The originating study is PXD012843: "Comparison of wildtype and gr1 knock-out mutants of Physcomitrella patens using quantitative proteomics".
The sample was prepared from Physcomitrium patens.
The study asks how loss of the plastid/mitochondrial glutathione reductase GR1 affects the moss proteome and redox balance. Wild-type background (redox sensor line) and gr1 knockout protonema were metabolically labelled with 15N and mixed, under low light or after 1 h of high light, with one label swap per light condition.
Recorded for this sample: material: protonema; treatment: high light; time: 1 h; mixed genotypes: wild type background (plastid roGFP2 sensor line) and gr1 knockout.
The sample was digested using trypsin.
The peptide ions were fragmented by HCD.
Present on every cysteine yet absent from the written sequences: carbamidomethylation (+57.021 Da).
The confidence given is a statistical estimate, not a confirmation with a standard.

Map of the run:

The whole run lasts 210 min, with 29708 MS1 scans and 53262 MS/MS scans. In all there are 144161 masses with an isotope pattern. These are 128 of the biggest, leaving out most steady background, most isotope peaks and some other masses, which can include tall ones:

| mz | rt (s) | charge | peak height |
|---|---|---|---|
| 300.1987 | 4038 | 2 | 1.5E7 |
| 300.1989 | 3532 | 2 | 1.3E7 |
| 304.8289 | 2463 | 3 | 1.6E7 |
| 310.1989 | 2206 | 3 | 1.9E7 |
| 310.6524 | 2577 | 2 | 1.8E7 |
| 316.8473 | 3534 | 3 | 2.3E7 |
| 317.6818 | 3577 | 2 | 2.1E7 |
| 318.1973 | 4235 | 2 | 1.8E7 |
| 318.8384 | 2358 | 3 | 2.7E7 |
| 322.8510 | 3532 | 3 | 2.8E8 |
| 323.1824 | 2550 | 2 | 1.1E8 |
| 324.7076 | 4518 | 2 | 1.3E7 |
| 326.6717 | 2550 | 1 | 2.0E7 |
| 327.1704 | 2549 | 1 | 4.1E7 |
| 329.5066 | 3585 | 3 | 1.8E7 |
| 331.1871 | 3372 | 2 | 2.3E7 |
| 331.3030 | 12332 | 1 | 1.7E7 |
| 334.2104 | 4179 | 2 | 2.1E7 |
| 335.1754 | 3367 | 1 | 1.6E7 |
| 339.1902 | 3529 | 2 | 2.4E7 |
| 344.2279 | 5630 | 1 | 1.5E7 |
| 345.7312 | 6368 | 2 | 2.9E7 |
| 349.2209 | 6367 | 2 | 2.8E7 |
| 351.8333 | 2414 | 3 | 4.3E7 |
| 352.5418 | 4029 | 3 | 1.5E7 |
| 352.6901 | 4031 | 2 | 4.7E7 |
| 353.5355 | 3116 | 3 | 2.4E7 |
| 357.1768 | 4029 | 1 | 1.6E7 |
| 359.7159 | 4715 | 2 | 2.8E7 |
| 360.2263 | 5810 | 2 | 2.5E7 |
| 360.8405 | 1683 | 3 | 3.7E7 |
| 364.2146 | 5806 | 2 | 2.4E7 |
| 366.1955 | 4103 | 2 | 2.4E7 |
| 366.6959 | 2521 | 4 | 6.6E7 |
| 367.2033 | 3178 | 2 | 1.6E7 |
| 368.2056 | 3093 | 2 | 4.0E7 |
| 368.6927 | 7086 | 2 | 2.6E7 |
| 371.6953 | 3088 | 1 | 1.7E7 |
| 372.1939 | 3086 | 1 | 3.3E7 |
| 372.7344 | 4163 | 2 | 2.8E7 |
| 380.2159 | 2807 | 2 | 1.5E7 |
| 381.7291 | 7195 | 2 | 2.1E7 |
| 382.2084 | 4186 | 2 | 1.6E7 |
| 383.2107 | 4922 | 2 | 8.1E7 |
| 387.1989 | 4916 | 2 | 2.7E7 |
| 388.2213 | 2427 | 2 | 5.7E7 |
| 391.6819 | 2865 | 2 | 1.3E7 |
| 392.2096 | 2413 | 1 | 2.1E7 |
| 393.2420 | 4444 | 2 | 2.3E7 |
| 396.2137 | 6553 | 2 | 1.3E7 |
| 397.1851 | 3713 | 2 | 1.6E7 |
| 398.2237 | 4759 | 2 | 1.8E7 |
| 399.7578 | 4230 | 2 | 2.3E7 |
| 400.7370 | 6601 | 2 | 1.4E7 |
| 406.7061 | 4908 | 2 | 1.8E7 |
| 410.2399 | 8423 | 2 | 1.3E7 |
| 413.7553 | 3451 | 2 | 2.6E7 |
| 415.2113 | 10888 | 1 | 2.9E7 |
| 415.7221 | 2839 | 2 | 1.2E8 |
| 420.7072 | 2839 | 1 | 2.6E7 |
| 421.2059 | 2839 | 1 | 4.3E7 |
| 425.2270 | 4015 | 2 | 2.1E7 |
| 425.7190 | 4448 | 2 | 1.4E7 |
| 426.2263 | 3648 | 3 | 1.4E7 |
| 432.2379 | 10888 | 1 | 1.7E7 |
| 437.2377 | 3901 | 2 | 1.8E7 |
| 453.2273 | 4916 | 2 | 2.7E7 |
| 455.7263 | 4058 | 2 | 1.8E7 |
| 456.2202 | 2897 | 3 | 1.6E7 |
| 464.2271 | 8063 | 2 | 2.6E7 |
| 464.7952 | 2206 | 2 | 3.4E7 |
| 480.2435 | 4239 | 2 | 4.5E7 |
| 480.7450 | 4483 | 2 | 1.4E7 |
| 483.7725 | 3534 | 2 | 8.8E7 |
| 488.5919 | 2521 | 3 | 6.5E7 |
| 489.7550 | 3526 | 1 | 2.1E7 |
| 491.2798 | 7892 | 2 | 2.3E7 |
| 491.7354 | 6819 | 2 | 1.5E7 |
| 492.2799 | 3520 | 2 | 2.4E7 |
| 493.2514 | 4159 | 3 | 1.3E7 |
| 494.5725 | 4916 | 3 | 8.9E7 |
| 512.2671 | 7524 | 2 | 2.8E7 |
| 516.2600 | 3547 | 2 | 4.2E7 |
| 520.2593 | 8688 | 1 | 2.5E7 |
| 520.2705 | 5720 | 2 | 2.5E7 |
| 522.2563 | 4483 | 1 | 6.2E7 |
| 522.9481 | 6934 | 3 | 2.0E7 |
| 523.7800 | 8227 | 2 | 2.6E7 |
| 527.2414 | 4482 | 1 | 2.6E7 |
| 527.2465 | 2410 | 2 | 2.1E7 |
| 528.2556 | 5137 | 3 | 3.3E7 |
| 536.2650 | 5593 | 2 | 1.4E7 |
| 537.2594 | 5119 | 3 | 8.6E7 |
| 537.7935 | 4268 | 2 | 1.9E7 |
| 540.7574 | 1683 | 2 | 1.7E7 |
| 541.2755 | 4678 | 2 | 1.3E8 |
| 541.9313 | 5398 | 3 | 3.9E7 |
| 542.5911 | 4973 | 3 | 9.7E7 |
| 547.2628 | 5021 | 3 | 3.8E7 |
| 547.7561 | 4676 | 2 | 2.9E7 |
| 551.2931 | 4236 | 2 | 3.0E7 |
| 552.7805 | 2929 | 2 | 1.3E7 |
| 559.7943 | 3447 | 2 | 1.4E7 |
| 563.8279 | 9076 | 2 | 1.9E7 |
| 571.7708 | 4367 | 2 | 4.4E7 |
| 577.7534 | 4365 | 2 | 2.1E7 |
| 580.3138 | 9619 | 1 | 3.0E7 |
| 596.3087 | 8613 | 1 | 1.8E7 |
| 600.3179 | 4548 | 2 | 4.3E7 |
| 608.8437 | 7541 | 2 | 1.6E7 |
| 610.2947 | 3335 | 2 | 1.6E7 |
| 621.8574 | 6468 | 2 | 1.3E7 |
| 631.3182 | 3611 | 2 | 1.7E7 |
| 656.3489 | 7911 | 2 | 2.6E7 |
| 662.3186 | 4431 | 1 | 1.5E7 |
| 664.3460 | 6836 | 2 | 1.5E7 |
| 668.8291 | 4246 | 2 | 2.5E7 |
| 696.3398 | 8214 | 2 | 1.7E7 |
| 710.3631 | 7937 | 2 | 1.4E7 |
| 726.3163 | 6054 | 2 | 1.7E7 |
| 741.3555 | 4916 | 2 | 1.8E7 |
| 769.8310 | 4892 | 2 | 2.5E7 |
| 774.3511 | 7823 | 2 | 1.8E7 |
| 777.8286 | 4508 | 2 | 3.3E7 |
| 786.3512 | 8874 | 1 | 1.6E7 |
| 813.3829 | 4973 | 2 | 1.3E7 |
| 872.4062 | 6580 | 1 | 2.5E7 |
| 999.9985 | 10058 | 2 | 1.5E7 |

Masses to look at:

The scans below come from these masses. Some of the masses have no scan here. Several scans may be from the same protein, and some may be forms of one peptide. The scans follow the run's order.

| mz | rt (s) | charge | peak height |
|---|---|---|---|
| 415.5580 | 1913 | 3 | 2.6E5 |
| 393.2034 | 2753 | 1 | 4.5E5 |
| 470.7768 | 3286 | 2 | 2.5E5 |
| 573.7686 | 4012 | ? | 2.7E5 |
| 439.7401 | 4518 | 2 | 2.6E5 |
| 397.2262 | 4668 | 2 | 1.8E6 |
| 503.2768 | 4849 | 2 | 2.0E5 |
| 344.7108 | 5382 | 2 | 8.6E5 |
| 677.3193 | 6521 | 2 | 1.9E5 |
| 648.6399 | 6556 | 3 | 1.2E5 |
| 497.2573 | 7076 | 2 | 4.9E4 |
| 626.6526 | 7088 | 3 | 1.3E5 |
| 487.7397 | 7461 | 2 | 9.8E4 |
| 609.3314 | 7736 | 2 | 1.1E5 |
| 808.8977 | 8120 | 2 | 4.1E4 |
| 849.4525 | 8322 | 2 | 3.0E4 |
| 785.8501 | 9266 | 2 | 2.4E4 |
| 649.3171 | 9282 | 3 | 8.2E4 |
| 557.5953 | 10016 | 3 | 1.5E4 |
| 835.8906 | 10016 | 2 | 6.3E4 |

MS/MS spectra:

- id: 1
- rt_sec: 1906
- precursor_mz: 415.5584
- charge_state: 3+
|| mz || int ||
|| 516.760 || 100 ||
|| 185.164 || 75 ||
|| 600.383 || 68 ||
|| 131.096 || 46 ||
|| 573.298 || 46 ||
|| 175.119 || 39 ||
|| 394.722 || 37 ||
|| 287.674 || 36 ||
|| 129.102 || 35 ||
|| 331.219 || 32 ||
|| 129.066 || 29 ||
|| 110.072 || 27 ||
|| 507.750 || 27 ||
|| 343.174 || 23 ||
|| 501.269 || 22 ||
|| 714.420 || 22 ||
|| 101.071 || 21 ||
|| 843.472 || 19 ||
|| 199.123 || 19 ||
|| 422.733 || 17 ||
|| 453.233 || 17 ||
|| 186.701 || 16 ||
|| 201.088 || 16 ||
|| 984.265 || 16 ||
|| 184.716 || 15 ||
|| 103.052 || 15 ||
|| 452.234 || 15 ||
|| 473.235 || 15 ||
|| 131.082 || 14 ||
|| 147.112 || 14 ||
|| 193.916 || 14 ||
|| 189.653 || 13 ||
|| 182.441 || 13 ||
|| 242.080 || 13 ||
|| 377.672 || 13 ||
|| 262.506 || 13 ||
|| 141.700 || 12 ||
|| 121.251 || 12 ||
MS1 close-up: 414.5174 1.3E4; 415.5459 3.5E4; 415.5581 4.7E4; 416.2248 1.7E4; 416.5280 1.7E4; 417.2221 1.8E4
Suggested sequence: VIEDVDKDRR
Estimated confidence: 99%
Could also be: -
Assigned peaks: y1 175.119 | a2 185.164 | y4++ 287.674 | y2 331.219 | y6++ 394.722 | y7++ 452.234 | y8-H2O++ 507.750 | y8++ 516.760 | y9++ 573.298

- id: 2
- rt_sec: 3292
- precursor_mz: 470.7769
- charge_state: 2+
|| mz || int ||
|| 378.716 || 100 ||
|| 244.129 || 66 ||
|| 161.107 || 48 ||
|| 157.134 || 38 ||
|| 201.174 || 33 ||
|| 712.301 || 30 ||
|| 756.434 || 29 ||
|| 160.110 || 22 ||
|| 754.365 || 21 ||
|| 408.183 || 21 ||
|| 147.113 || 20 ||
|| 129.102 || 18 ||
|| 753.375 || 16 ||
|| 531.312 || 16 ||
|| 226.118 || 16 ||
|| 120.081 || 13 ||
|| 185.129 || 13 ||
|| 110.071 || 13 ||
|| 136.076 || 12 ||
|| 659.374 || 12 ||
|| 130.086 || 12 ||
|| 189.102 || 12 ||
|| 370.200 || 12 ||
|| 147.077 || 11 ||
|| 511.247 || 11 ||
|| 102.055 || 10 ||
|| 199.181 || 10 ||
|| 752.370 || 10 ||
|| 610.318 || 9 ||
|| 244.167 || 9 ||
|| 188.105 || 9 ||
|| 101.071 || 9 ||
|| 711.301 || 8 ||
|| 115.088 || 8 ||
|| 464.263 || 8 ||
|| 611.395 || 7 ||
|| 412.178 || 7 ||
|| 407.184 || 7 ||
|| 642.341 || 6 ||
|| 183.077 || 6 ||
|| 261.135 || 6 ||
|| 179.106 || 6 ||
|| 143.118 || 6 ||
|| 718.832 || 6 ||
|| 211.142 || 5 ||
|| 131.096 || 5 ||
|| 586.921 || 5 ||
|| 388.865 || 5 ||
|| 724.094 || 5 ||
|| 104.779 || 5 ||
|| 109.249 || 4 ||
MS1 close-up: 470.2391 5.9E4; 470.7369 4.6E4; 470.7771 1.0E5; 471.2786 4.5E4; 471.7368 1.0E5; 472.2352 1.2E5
Suggested sequence: LAPQGEVVK
Estimated confidence: 75%
Could also be: -
Assigned peaks: imm(Q) 101.071 | imm(E) 102.055 | y1-H2O 129.102 | y1-NH3 130.086 | y1 147.113 | a2 157.134 | b2 185.129 | y7-NH3++ 370.200 | y7++ 378.716 | PQGEV internal 511.247 | y5 531.312 | PQGEVV internal 610.318 | y6-NH3 642.341 | y6 659.374 | y7 756.434

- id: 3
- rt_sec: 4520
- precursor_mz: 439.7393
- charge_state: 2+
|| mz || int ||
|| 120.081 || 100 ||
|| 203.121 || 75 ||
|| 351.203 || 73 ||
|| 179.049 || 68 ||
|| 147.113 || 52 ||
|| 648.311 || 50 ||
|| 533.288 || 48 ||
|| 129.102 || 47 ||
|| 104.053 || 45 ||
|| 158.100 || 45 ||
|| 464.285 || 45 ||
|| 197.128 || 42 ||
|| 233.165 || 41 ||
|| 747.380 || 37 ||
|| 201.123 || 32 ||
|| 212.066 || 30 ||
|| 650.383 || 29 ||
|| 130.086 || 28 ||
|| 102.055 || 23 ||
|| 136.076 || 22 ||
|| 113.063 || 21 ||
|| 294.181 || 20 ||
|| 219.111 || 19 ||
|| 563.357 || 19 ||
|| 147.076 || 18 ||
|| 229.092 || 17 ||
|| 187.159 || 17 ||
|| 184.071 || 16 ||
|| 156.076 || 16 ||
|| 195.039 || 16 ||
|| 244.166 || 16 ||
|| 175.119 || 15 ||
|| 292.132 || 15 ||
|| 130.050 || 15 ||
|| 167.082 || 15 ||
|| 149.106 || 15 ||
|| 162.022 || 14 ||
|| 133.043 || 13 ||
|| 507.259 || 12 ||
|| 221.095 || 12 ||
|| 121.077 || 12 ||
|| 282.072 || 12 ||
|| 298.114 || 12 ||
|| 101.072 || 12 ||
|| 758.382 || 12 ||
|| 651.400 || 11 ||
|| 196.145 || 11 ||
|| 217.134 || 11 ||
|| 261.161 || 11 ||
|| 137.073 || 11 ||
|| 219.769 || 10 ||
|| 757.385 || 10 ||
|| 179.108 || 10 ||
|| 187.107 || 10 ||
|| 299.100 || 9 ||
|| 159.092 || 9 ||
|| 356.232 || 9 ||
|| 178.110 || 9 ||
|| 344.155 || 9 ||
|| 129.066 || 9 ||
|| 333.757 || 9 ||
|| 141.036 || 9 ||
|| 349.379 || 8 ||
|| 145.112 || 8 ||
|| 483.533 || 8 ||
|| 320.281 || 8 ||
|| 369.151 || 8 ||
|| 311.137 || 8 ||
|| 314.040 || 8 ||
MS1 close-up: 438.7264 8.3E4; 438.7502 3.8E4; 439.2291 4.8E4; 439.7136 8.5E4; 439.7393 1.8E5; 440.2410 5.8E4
Suggested sequence: NNSVIGFK
Estimated confidence: 99%
Could also be: -
Assigned peaks: imm(F) 120.081 | y1-H2O 129.102 | y1-NH3 130.086 | y1 147.113 | b2-NH3 212.066 | b2 229.092 | y2 294.181 | b3-H2O 298.114 | b3-NH3 299.100 | y3 351.203 | y4 464.285 | y5 563.357 | y6 650.383

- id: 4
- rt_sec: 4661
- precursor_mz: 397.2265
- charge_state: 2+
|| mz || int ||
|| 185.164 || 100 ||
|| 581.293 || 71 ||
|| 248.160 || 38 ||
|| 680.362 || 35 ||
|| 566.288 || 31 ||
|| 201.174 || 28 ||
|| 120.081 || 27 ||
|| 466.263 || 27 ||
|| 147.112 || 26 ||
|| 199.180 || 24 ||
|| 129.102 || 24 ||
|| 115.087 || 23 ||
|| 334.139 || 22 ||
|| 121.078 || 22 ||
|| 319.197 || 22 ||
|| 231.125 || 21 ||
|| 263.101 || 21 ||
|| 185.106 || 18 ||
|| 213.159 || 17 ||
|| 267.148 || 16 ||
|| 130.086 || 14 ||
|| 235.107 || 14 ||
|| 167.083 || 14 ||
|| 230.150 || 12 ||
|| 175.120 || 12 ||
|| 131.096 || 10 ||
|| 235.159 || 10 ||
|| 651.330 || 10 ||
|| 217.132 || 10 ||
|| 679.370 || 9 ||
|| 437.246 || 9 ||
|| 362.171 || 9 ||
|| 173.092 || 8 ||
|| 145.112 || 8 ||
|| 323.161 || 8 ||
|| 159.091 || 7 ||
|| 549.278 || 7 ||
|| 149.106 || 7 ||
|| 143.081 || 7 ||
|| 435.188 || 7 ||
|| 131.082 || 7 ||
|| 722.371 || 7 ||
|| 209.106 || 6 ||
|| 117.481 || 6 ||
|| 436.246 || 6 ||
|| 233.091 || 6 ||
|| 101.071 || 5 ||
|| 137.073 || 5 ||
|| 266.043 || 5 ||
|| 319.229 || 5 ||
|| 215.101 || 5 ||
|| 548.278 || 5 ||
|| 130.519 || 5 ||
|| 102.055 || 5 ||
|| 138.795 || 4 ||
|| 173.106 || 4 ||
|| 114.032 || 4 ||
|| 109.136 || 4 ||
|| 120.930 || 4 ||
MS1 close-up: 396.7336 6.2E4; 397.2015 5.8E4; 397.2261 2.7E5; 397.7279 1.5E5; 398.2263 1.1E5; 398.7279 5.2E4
Suggested sequence: LVDFATK
Estimated confidence: 99%
Could also be: -
Assigned peaks: imm(F) 120.081 | y1-H2O 129.102 | y1-NH3 130.086 | y1 147.112 | AT internal 173.092 | a2 185.164 | b2 213.159 | VD internal 215.101 | y2-H2O 230.150 | DF-CO internal 235.107 | y2 248.160 | DF internal 263.101 | y3 319.197 | DFA internal 334.139 | VDF internal 362.171 | DFAT internal 435.188 | y4 466.263 | y5 581.293 | y6 680.362

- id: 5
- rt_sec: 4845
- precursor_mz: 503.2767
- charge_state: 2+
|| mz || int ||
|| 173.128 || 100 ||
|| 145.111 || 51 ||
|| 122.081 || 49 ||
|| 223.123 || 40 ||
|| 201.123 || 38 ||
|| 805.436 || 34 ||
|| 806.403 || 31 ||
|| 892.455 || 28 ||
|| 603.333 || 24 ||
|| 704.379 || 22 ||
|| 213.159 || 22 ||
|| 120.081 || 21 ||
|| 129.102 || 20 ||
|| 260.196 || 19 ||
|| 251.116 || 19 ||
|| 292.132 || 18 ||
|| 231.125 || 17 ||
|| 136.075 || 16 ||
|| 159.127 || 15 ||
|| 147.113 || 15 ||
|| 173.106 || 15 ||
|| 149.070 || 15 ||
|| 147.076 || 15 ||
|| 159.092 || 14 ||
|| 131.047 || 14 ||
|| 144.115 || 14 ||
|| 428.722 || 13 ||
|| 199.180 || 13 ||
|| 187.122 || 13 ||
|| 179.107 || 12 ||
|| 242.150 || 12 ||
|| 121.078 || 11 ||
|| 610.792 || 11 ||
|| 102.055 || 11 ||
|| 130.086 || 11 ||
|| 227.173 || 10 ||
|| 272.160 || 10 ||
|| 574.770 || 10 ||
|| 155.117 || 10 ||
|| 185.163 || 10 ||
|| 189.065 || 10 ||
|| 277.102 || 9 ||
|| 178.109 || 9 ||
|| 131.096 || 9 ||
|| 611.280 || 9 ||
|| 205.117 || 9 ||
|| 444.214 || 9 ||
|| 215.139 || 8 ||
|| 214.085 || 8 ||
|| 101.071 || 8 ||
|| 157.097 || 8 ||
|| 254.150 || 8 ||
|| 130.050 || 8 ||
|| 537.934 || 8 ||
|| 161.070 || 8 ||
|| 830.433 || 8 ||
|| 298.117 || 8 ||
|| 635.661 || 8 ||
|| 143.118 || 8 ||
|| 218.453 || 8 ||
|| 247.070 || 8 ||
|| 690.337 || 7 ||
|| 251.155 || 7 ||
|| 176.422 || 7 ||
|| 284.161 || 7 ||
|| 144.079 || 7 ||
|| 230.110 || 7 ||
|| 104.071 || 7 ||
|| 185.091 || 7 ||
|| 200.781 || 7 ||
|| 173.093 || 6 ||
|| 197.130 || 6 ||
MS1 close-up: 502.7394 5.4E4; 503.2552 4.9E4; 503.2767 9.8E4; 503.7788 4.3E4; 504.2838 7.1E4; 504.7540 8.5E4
Suggested sequence: LSTTVDELK
Estimated confidence: 99%
Could also be: -
Assigned peaks: imm(E) 102.055 | y1-H2O 129.102 | y1-NH3 130.086 | y1 147.113 | a2 173.128 | b2 201.123 | y2 260.196 | b3-H2O 284.161 | y5 603.333 | y6 704.379 | y7 805.436 | y8 892.455

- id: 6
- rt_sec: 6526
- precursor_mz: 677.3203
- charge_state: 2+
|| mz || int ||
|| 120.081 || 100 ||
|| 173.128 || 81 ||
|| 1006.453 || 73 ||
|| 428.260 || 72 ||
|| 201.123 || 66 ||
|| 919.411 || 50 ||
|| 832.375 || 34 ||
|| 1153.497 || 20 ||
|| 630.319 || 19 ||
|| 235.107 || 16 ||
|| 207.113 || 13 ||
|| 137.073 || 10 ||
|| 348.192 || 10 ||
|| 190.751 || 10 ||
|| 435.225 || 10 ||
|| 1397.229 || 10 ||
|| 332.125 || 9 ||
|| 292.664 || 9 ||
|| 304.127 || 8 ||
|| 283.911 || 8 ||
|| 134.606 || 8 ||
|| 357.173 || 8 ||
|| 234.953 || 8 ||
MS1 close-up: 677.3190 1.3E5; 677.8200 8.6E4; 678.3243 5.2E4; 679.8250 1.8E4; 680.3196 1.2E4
Suggested sequence: unknown

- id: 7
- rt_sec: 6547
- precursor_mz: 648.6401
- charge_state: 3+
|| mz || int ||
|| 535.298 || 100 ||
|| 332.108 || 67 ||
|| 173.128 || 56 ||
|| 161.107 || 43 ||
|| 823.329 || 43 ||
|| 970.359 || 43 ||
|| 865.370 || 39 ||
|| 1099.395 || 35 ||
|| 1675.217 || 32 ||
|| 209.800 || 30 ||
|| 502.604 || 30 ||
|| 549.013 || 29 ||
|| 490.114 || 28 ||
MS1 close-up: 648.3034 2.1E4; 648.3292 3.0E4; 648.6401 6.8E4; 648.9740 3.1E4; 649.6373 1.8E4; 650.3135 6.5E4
Suggested sequence: IHVANPIVEM[Oxidation]DGDEMTR picked at isotope +1
Estimated confidence: 80%
Could also be: IHVANPIVEMDGDEM[Oxidation]TR picked at isotope +1, probability 5%
The fragments leave the site open.
Assigned peaks for the first candidate: b5 535.298 | y7 823.329 | y8 970.359 | y9 1099.395

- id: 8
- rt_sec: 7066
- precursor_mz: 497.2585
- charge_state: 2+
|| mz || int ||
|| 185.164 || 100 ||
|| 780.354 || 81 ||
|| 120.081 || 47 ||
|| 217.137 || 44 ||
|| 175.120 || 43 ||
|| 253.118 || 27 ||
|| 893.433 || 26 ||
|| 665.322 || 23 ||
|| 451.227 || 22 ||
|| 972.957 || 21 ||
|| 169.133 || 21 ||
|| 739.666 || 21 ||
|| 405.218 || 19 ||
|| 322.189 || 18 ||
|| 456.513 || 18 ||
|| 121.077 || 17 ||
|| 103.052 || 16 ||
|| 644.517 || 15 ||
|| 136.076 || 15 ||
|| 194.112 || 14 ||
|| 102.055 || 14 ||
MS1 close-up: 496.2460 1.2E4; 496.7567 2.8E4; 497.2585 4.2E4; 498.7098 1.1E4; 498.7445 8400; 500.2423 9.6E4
Suggested sequence: VLDVDEFR picked at isotope +1
Estimated confidence: 99%
Could also be: -
Assigned peaks: imm(E) 102.055 | imm(F) 120.081 | y1 175.120 | a2 185.164 | y2 322.189 | y3 451.227 | y5 665.322 | y6 780.354 | y7 893.433

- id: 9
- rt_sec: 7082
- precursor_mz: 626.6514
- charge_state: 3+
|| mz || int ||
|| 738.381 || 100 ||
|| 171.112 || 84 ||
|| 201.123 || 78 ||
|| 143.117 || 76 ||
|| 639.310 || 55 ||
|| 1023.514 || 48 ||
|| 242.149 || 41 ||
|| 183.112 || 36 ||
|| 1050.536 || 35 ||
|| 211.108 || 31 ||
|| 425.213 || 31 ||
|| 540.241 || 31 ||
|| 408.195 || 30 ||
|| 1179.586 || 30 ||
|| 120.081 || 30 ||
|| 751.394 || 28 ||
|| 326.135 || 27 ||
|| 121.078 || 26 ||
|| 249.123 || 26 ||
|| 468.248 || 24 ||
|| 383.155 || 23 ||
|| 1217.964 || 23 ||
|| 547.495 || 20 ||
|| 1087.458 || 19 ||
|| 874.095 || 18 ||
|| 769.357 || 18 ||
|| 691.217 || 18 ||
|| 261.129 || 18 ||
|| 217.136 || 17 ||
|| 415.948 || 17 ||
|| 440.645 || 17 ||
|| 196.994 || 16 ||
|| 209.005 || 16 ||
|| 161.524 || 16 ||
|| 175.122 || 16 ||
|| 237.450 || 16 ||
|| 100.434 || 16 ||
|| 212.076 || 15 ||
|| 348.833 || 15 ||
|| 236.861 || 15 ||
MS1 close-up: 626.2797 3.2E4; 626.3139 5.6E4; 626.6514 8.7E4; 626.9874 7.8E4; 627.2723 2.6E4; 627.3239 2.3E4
Suggested sequence: VAAVTEQEAEVYHIYR
Estimated confidence: 90%
Could also be: -
Assigned peaks: a2 143.117 | b2 171.112 | y1 175.122 | b3 242.149 | y5 751.394 | y12++ 769.357 | y8 1050.536 | y9 1179.586

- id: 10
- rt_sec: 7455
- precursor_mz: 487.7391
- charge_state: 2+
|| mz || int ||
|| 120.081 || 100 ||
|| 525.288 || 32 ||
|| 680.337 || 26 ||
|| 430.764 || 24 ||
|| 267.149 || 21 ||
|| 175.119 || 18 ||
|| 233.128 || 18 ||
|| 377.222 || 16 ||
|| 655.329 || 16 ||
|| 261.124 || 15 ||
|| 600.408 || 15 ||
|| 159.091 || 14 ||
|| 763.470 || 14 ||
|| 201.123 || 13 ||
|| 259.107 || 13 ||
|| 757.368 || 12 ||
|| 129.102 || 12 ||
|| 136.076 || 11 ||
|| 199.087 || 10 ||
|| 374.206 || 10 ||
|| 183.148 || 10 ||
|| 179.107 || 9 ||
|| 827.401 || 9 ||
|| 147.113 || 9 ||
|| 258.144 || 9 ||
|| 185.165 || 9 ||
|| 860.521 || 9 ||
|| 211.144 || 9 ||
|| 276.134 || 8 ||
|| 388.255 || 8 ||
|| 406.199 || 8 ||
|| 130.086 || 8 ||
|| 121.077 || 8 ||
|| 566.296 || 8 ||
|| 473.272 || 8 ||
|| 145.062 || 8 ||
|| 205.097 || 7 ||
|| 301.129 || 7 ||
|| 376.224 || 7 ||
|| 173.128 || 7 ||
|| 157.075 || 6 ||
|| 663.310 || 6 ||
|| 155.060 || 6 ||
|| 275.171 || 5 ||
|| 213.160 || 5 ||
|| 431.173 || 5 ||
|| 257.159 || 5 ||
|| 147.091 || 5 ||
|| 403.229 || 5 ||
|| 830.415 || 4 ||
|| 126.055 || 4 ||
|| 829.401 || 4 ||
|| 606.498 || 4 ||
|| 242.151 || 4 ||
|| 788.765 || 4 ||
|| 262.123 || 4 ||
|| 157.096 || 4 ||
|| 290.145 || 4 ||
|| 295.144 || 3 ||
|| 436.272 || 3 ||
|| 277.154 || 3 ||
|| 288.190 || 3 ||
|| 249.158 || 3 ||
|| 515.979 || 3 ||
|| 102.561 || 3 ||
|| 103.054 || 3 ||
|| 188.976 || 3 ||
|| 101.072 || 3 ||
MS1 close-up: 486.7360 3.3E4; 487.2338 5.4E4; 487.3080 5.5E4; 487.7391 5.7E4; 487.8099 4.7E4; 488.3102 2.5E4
Suggested sequence: FFNYLDR
Estimated confidence: 99%
Could also be: -
Assigned peaks: imm(F) 120.081 | imm(Y) 136.076 | y1 175.119 | a2 267.149 | y2 290.145 | b2 295.144 | y3 403.229 | y4 566.296 | y5-NH3 663.310 | y5 680.337 | y6 827.401
Looks chimeric with: LPYIVIQK (2+), giving y1 147.113 | b2 211.144 | y2 275.171 | b3 374.206 | y3 388.255 | y5 600.408 | y6 763.470 | y7 860.521

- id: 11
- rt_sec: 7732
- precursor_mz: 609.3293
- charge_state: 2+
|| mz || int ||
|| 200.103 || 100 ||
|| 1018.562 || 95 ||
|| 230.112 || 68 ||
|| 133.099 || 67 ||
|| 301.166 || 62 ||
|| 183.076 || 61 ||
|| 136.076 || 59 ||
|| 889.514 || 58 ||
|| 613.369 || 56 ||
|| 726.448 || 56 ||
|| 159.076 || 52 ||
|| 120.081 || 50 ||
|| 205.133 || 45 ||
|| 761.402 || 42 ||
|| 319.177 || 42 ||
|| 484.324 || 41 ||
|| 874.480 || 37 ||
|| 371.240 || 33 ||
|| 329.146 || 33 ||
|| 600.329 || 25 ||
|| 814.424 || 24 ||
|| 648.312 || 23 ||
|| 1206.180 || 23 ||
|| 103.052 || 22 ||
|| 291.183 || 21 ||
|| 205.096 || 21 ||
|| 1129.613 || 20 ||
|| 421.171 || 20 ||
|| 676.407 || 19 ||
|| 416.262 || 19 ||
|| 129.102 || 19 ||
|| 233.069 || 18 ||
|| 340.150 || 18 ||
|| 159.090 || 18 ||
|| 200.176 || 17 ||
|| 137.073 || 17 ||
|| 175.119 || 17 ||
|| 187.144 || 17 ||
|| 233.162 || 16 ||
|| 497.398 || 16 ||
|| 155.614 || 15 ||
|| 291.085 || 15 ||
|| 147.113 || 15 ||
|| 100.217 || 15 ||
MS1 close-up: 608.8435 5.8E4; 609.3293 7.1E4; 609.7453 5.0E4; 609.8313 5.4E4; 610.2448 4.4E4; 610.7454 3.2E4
Suggested sequence: AQEYIELPVR
Estimated confidence: 99%
Could also be: -
Assigned peaks: imm(Y) 136.076 | y1 175.119 | b2-NH3 183.076 | b2 200.103 | b3 329.146 | y3 371.240 | QEY internal 421.171 | y4 484.324 | p-H2O++ 600.329 | y5 613.369 | y6 726.448 | y7 889.514 | y8 1018.562

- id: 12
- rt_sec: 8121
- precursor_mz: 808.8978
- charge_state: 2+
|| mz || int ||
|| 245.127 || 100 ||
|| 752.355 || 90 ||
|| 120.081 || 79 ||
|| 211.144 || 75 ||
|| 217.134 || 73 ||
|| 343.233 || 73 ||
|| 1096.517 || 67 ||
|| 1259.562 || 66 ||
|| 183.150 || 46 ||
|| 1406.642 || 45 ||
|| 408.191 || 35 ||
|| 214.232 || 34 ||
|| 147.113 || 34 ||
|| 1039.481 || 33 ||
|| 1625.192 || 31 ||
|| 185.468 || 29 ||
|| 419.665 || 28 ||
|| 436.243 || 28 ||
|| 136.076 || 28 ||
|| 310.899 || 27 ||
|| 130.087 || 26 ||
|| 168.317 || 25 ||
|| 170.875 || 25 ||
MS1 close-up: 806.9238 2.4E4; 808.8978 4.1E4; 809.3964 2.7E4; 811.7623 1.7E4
Suggested sequence: IPFYGSYTETDPVK
Estimated confidence: 99%
Could also be: -
Assigned peaks: imm(F) 120.081 | y1-NH3 130.087 | imm(Y) 136.076 | y1 147.113 | a2 183.150 | b2 211.144 | PF-CO internal 217.134 | PF internal 245.127 | y3 343.233 | PFY internal 408.191 | y13++ 752.355 | y9 1039.481 | y10 1096.517 | y11 1259.562 | y12 1406.642

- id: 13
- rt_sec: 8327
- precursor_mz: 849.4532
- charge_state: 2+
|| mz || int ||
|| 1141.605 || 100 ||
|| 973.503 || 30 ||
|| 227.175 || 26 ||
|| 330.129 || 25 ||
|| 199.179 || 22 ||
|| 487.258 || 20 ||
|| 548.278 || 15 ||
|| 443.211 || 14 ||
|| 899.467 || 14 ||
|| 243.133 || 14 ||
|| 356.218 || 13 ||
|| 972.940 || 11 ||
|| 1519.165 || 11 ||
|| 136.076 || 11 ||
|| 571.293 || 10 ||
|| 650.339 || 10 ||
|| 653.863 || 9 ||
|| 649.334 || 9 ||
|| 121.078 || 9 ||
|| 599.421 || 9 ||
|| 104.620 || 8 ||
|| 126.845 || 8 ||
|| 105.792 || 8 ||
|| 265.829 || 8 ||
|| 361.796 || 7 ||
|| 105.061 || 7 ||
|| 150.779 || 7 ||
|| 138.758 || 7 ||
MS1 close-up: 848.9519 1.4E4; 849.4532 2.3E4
Suggested sequence: IIEEAPAPNITPEFR picked at isotope +1
Estimated confidence: 90%
Could also be: -
Assigned peaks: a2 199.179 | b2 227.175 | IE internal 243.133 | EEA internal 330.129 | b3 356.218 | IEEA internal 443.211 | y8++ 487.258 | y4 548.278 | y10++ 571.293 | y5 649.334 | y5 iso1 650.339 | y8 973.503 | y10 1141.605

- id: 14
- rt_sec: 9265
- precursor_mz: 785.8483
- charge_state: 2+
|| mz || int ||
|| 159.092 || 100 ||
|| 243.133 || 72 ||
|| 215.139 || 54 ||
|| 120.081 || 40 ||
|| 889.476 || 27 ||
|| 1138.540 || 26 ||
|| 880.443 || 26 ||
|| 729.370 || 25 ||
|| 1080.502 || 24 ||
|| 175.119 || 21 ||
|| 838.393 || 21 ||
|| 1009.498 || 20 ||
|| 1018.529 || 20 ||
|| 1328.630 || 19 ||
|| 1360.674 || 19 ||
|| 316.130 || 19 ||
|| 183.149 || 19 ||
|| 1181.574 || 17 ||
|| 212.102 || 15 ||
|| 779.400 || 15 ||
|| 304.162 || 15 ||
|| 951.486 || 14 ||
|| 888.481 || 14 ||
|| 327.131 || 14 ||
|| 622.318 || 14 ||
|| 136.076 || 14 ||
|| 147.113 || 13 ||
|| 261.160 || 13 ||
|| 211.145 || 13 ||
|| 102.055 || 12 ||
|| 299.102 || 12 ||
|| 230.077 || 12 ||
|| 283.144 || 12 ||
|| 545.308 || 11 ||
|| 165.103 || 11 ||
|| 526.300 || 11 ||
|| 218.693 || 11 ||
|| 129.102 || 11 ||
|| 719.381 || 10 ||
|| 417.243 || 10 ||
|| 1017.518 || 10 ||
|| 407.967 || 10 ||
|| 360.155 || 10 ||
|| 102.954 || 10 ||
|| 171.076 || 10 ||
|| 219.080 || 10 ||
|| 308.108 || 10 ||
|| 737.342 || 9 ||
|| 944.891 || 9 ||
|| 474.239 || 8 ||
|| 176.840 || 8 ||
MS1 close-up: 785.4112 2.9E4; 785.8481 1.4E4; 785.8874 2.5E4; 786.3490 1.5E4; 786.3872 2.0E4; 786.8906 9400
Suggested sequence: DMWEETSFQLER
Estimated confidence: 99%
Could also be: -
Assigned peaks: imm(E) 102.055 | imm(F) 120.081 | imm(W) 159.092 | y1 175.119 | a2 219.080 | y2 304.162 | y3 417.243 | y4 545.308 | y6 779.400 | y7 880.443 | y8 1009.498 | y9 1138.540
Looks chimeric with: IEFTEITDWSTTK (2+), giving y1 147.113 | b2 243.133 | y5 622.318 | y6 737.342 | y7 838.393 | y10 1181.574 | y11 1328.630

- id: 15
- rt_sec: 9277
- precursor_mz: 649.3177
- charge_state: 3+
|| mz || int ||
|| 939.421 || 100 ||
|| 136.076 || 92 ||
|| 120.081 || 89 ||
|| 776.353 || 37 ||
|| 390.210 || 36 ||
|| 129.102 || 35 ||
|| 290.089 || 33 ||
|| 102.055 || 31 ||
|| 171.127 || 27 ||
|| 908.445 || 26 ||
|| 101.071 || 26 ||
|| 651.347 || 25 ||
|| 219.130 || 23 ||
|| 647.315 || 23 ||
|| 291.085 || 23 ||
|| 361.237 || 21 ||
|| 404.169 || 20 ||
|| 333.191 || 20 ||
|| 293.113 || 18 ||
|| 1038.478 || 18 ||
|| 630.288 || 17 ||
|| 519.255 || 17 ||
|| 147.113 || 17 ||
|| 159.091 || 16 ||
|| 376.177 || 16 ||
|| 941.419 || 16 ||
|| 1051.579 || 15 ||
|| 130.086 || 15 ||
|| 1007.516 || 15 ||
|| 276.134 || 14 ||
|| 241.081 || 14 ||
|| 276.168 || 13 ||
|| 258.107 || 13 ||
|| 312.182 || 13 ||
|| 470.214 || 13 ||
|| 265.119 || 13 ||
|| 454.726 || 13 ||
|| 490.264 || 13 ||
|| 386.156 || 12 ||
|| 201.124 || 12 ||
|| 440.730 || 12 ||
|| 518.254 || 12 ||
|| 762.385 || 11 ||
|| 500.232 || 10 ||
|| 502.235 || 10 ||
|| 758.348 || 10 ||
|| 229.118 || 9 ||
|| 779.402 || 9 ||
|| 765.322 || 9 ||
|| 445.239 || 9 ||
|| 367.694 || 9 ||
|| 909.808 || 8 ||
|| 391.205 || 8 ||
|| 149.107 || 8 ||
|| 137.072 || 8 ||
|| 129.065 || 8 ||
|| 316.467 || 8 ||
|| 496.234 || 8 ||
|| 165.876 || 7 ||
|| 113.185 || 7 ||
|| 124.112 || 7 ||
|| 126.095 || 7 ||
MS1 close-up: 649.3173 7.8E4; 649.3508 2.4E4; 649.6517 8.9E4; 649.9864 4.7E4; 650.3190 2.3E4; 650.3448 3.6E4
Suggested sequence: FKDIFQEVYEQEGWK
Estimated confidence: 99%
Could also be: -
Assigned peaks: imm(Q) 101.071 | imm(E) 102.055 | imm(F) 120.081 | y1-H2O 129.102 | y1-NH3 130.086 | imm(Y) 136.076 | y1 147.113 | imm(W) 159.091 | DI-CO internal 201.124 | DI internal 229.118 | QE internal 258.107 | YE-CO internal 265.119 | FQ internal 276.134 | b2 276.168 | YE internal 293.113 | y2 333.191 | y3 390.210 | b3 391.205 | b7++ 454.726 | y7++ 470.214 | y4-NH3 502.235 | y4 519.255 | y5-NH3 630.288 | y5 647.315 | b5 651.347 | y6-H2O 758.348 | b6-NH3 762.385 | y6 776.353 | b6 779.402 | b7 908.445 | y7 939.421 | b8 1007.516 | y8 1038.478

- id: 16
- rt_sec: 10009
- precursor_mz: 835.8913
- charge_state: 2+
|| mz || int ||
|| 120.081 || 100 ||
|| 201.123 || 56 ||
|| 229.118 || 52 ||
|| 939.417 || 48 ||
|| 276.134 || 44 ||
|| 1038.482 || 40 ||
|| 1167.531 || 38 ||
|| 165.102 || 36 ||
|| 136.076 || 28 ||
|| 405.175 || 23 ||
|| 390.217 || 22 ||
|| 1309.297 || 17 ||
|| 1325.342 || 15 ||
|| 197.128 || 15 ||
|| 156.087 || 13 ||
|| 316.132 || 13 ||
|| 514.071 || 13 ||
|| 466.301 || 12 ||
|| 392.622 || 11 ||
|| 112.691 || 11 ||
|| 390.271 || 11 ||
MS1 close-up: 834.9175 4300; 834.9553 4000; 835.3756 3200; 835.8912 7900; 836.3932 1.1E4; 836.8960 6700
Against scan 15, the neutral mass is about 275.16 Da lighter. Shared peaks include that scan's y3, y7 and y8.
Suggested sequence: DIFQEVYEQEGWK
Estimated confidence: 90%
Could also be: -
Assigned peaks: imm(F) 120.081 | imm(Y) 136.076 | a2 201.123 | b2 229.118 | FQ internal 276.134 | y3 390.217 | FQE internal 405.175 | y7 939.417 | y8 1038.482 | y9 1167.531

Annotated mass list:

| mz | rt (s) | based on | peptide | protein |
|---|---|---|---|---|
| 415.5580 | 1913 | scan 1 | VIEDVDKDRR | Cullin-1 (A9T5R6) |
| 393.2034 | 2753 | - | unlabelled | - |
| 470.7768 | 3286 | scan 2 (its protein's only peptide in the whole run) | LAPQGEVVK (uncertain) | diaminopimelate epimerase (A0A2K1JXK3), if the peptide is right (rests on one peptide) |
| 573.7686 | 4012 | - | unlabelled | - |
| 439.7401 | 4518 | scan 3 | NNSVIGFK | phosphoribosylformylglycinamidine synthase (A0A2K1KEY3) |
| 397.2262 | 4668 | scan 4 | LVDFATK | Isocitrate dehydrogenase [NADP] (A9TJK1) |
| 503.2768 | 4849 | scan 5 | LSTTVDELK | 4-hydroxy-tetrahydrodipicolinate synthase (A0A2K1KEC5) |
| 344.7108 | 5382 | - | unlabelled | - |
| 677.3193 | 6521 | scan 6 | unlabelled | - |
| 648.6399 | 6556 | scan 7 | IHVANPIVEM[Oxidation]DGDEMTR picked at isotope +1 (site uncertain) | Isocitrate dehydrogenase [NADP] (A9TJK1) |
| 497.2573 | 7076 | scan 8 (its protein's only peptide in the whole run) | VLDVDEFR picked at isotope +1 | Uncharacterized protein (A9T3Y6) (rests on one peptide) |
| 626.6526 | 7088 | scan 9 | VAAVTEQEAEVYHIYR | phosphoribosylformylglycinamidine synthase (A0A2K1KEY3) |
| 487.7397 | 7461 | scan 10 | FFNYLDR | Cullin-1 (A9T5R6) |
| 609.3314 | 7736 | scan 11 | AQEYIELPVR | J domain-containing protein (A9TIY0) |
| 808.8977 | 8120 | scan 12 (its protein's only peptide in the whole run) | IPFYGSYTETDPVK | Signal recognition particle 54 kDa protein (A0A2K1I9U5) (rests on one peptide) |
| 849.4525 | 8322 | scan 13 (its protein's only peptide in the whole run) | IIEEAPAPNITPEFR picked at isotope +1 | Uncharacterized protein (A0A7I4F8T0) (rests on one peptide) |
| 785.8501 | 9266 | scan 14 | DMWEETSFQLER | phosphoribosylformylglycinamidine synthase (A0A2K1KEY3) |
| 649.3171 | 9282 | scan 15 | FKDIFQEVYEQEGWK | Isocitrate dehydrogenase [NADP] (A9TJK1) |
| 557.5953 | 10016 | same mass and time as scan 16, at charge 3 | DIFQEVYEQEGWK | Isocitrate dehydrogenase [NADP] (A9TJK1) |
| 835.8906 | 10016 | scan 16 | DIFQEVYEQEGWK | Isocitrate dehydrogenase [NADP] (A9TJK1) |

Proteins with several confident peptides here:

- Scans 1 and 10: 2 peptides of Cullin-1 (LOC112282580, A9T5R6). These scans cover residues 115-121 and 668-677 of its 745 residues.
- Scans 3, 9 and 14: 3 peptides of phosphoribosylformylglycinamidine synthase (LOC112283428, A0A2K1KEY3). These scans cover residues 90-105, 359-366 and 1101-1112 of its 1428 residues.
- Scans 4, 7, 15 and 16: 4 peptides of Isocitrate dehydrogenase [NADP] (LOC112287777, A9TJK1). These scans cover residues 6-22, 225-239 and 355-361 of its 411 residues.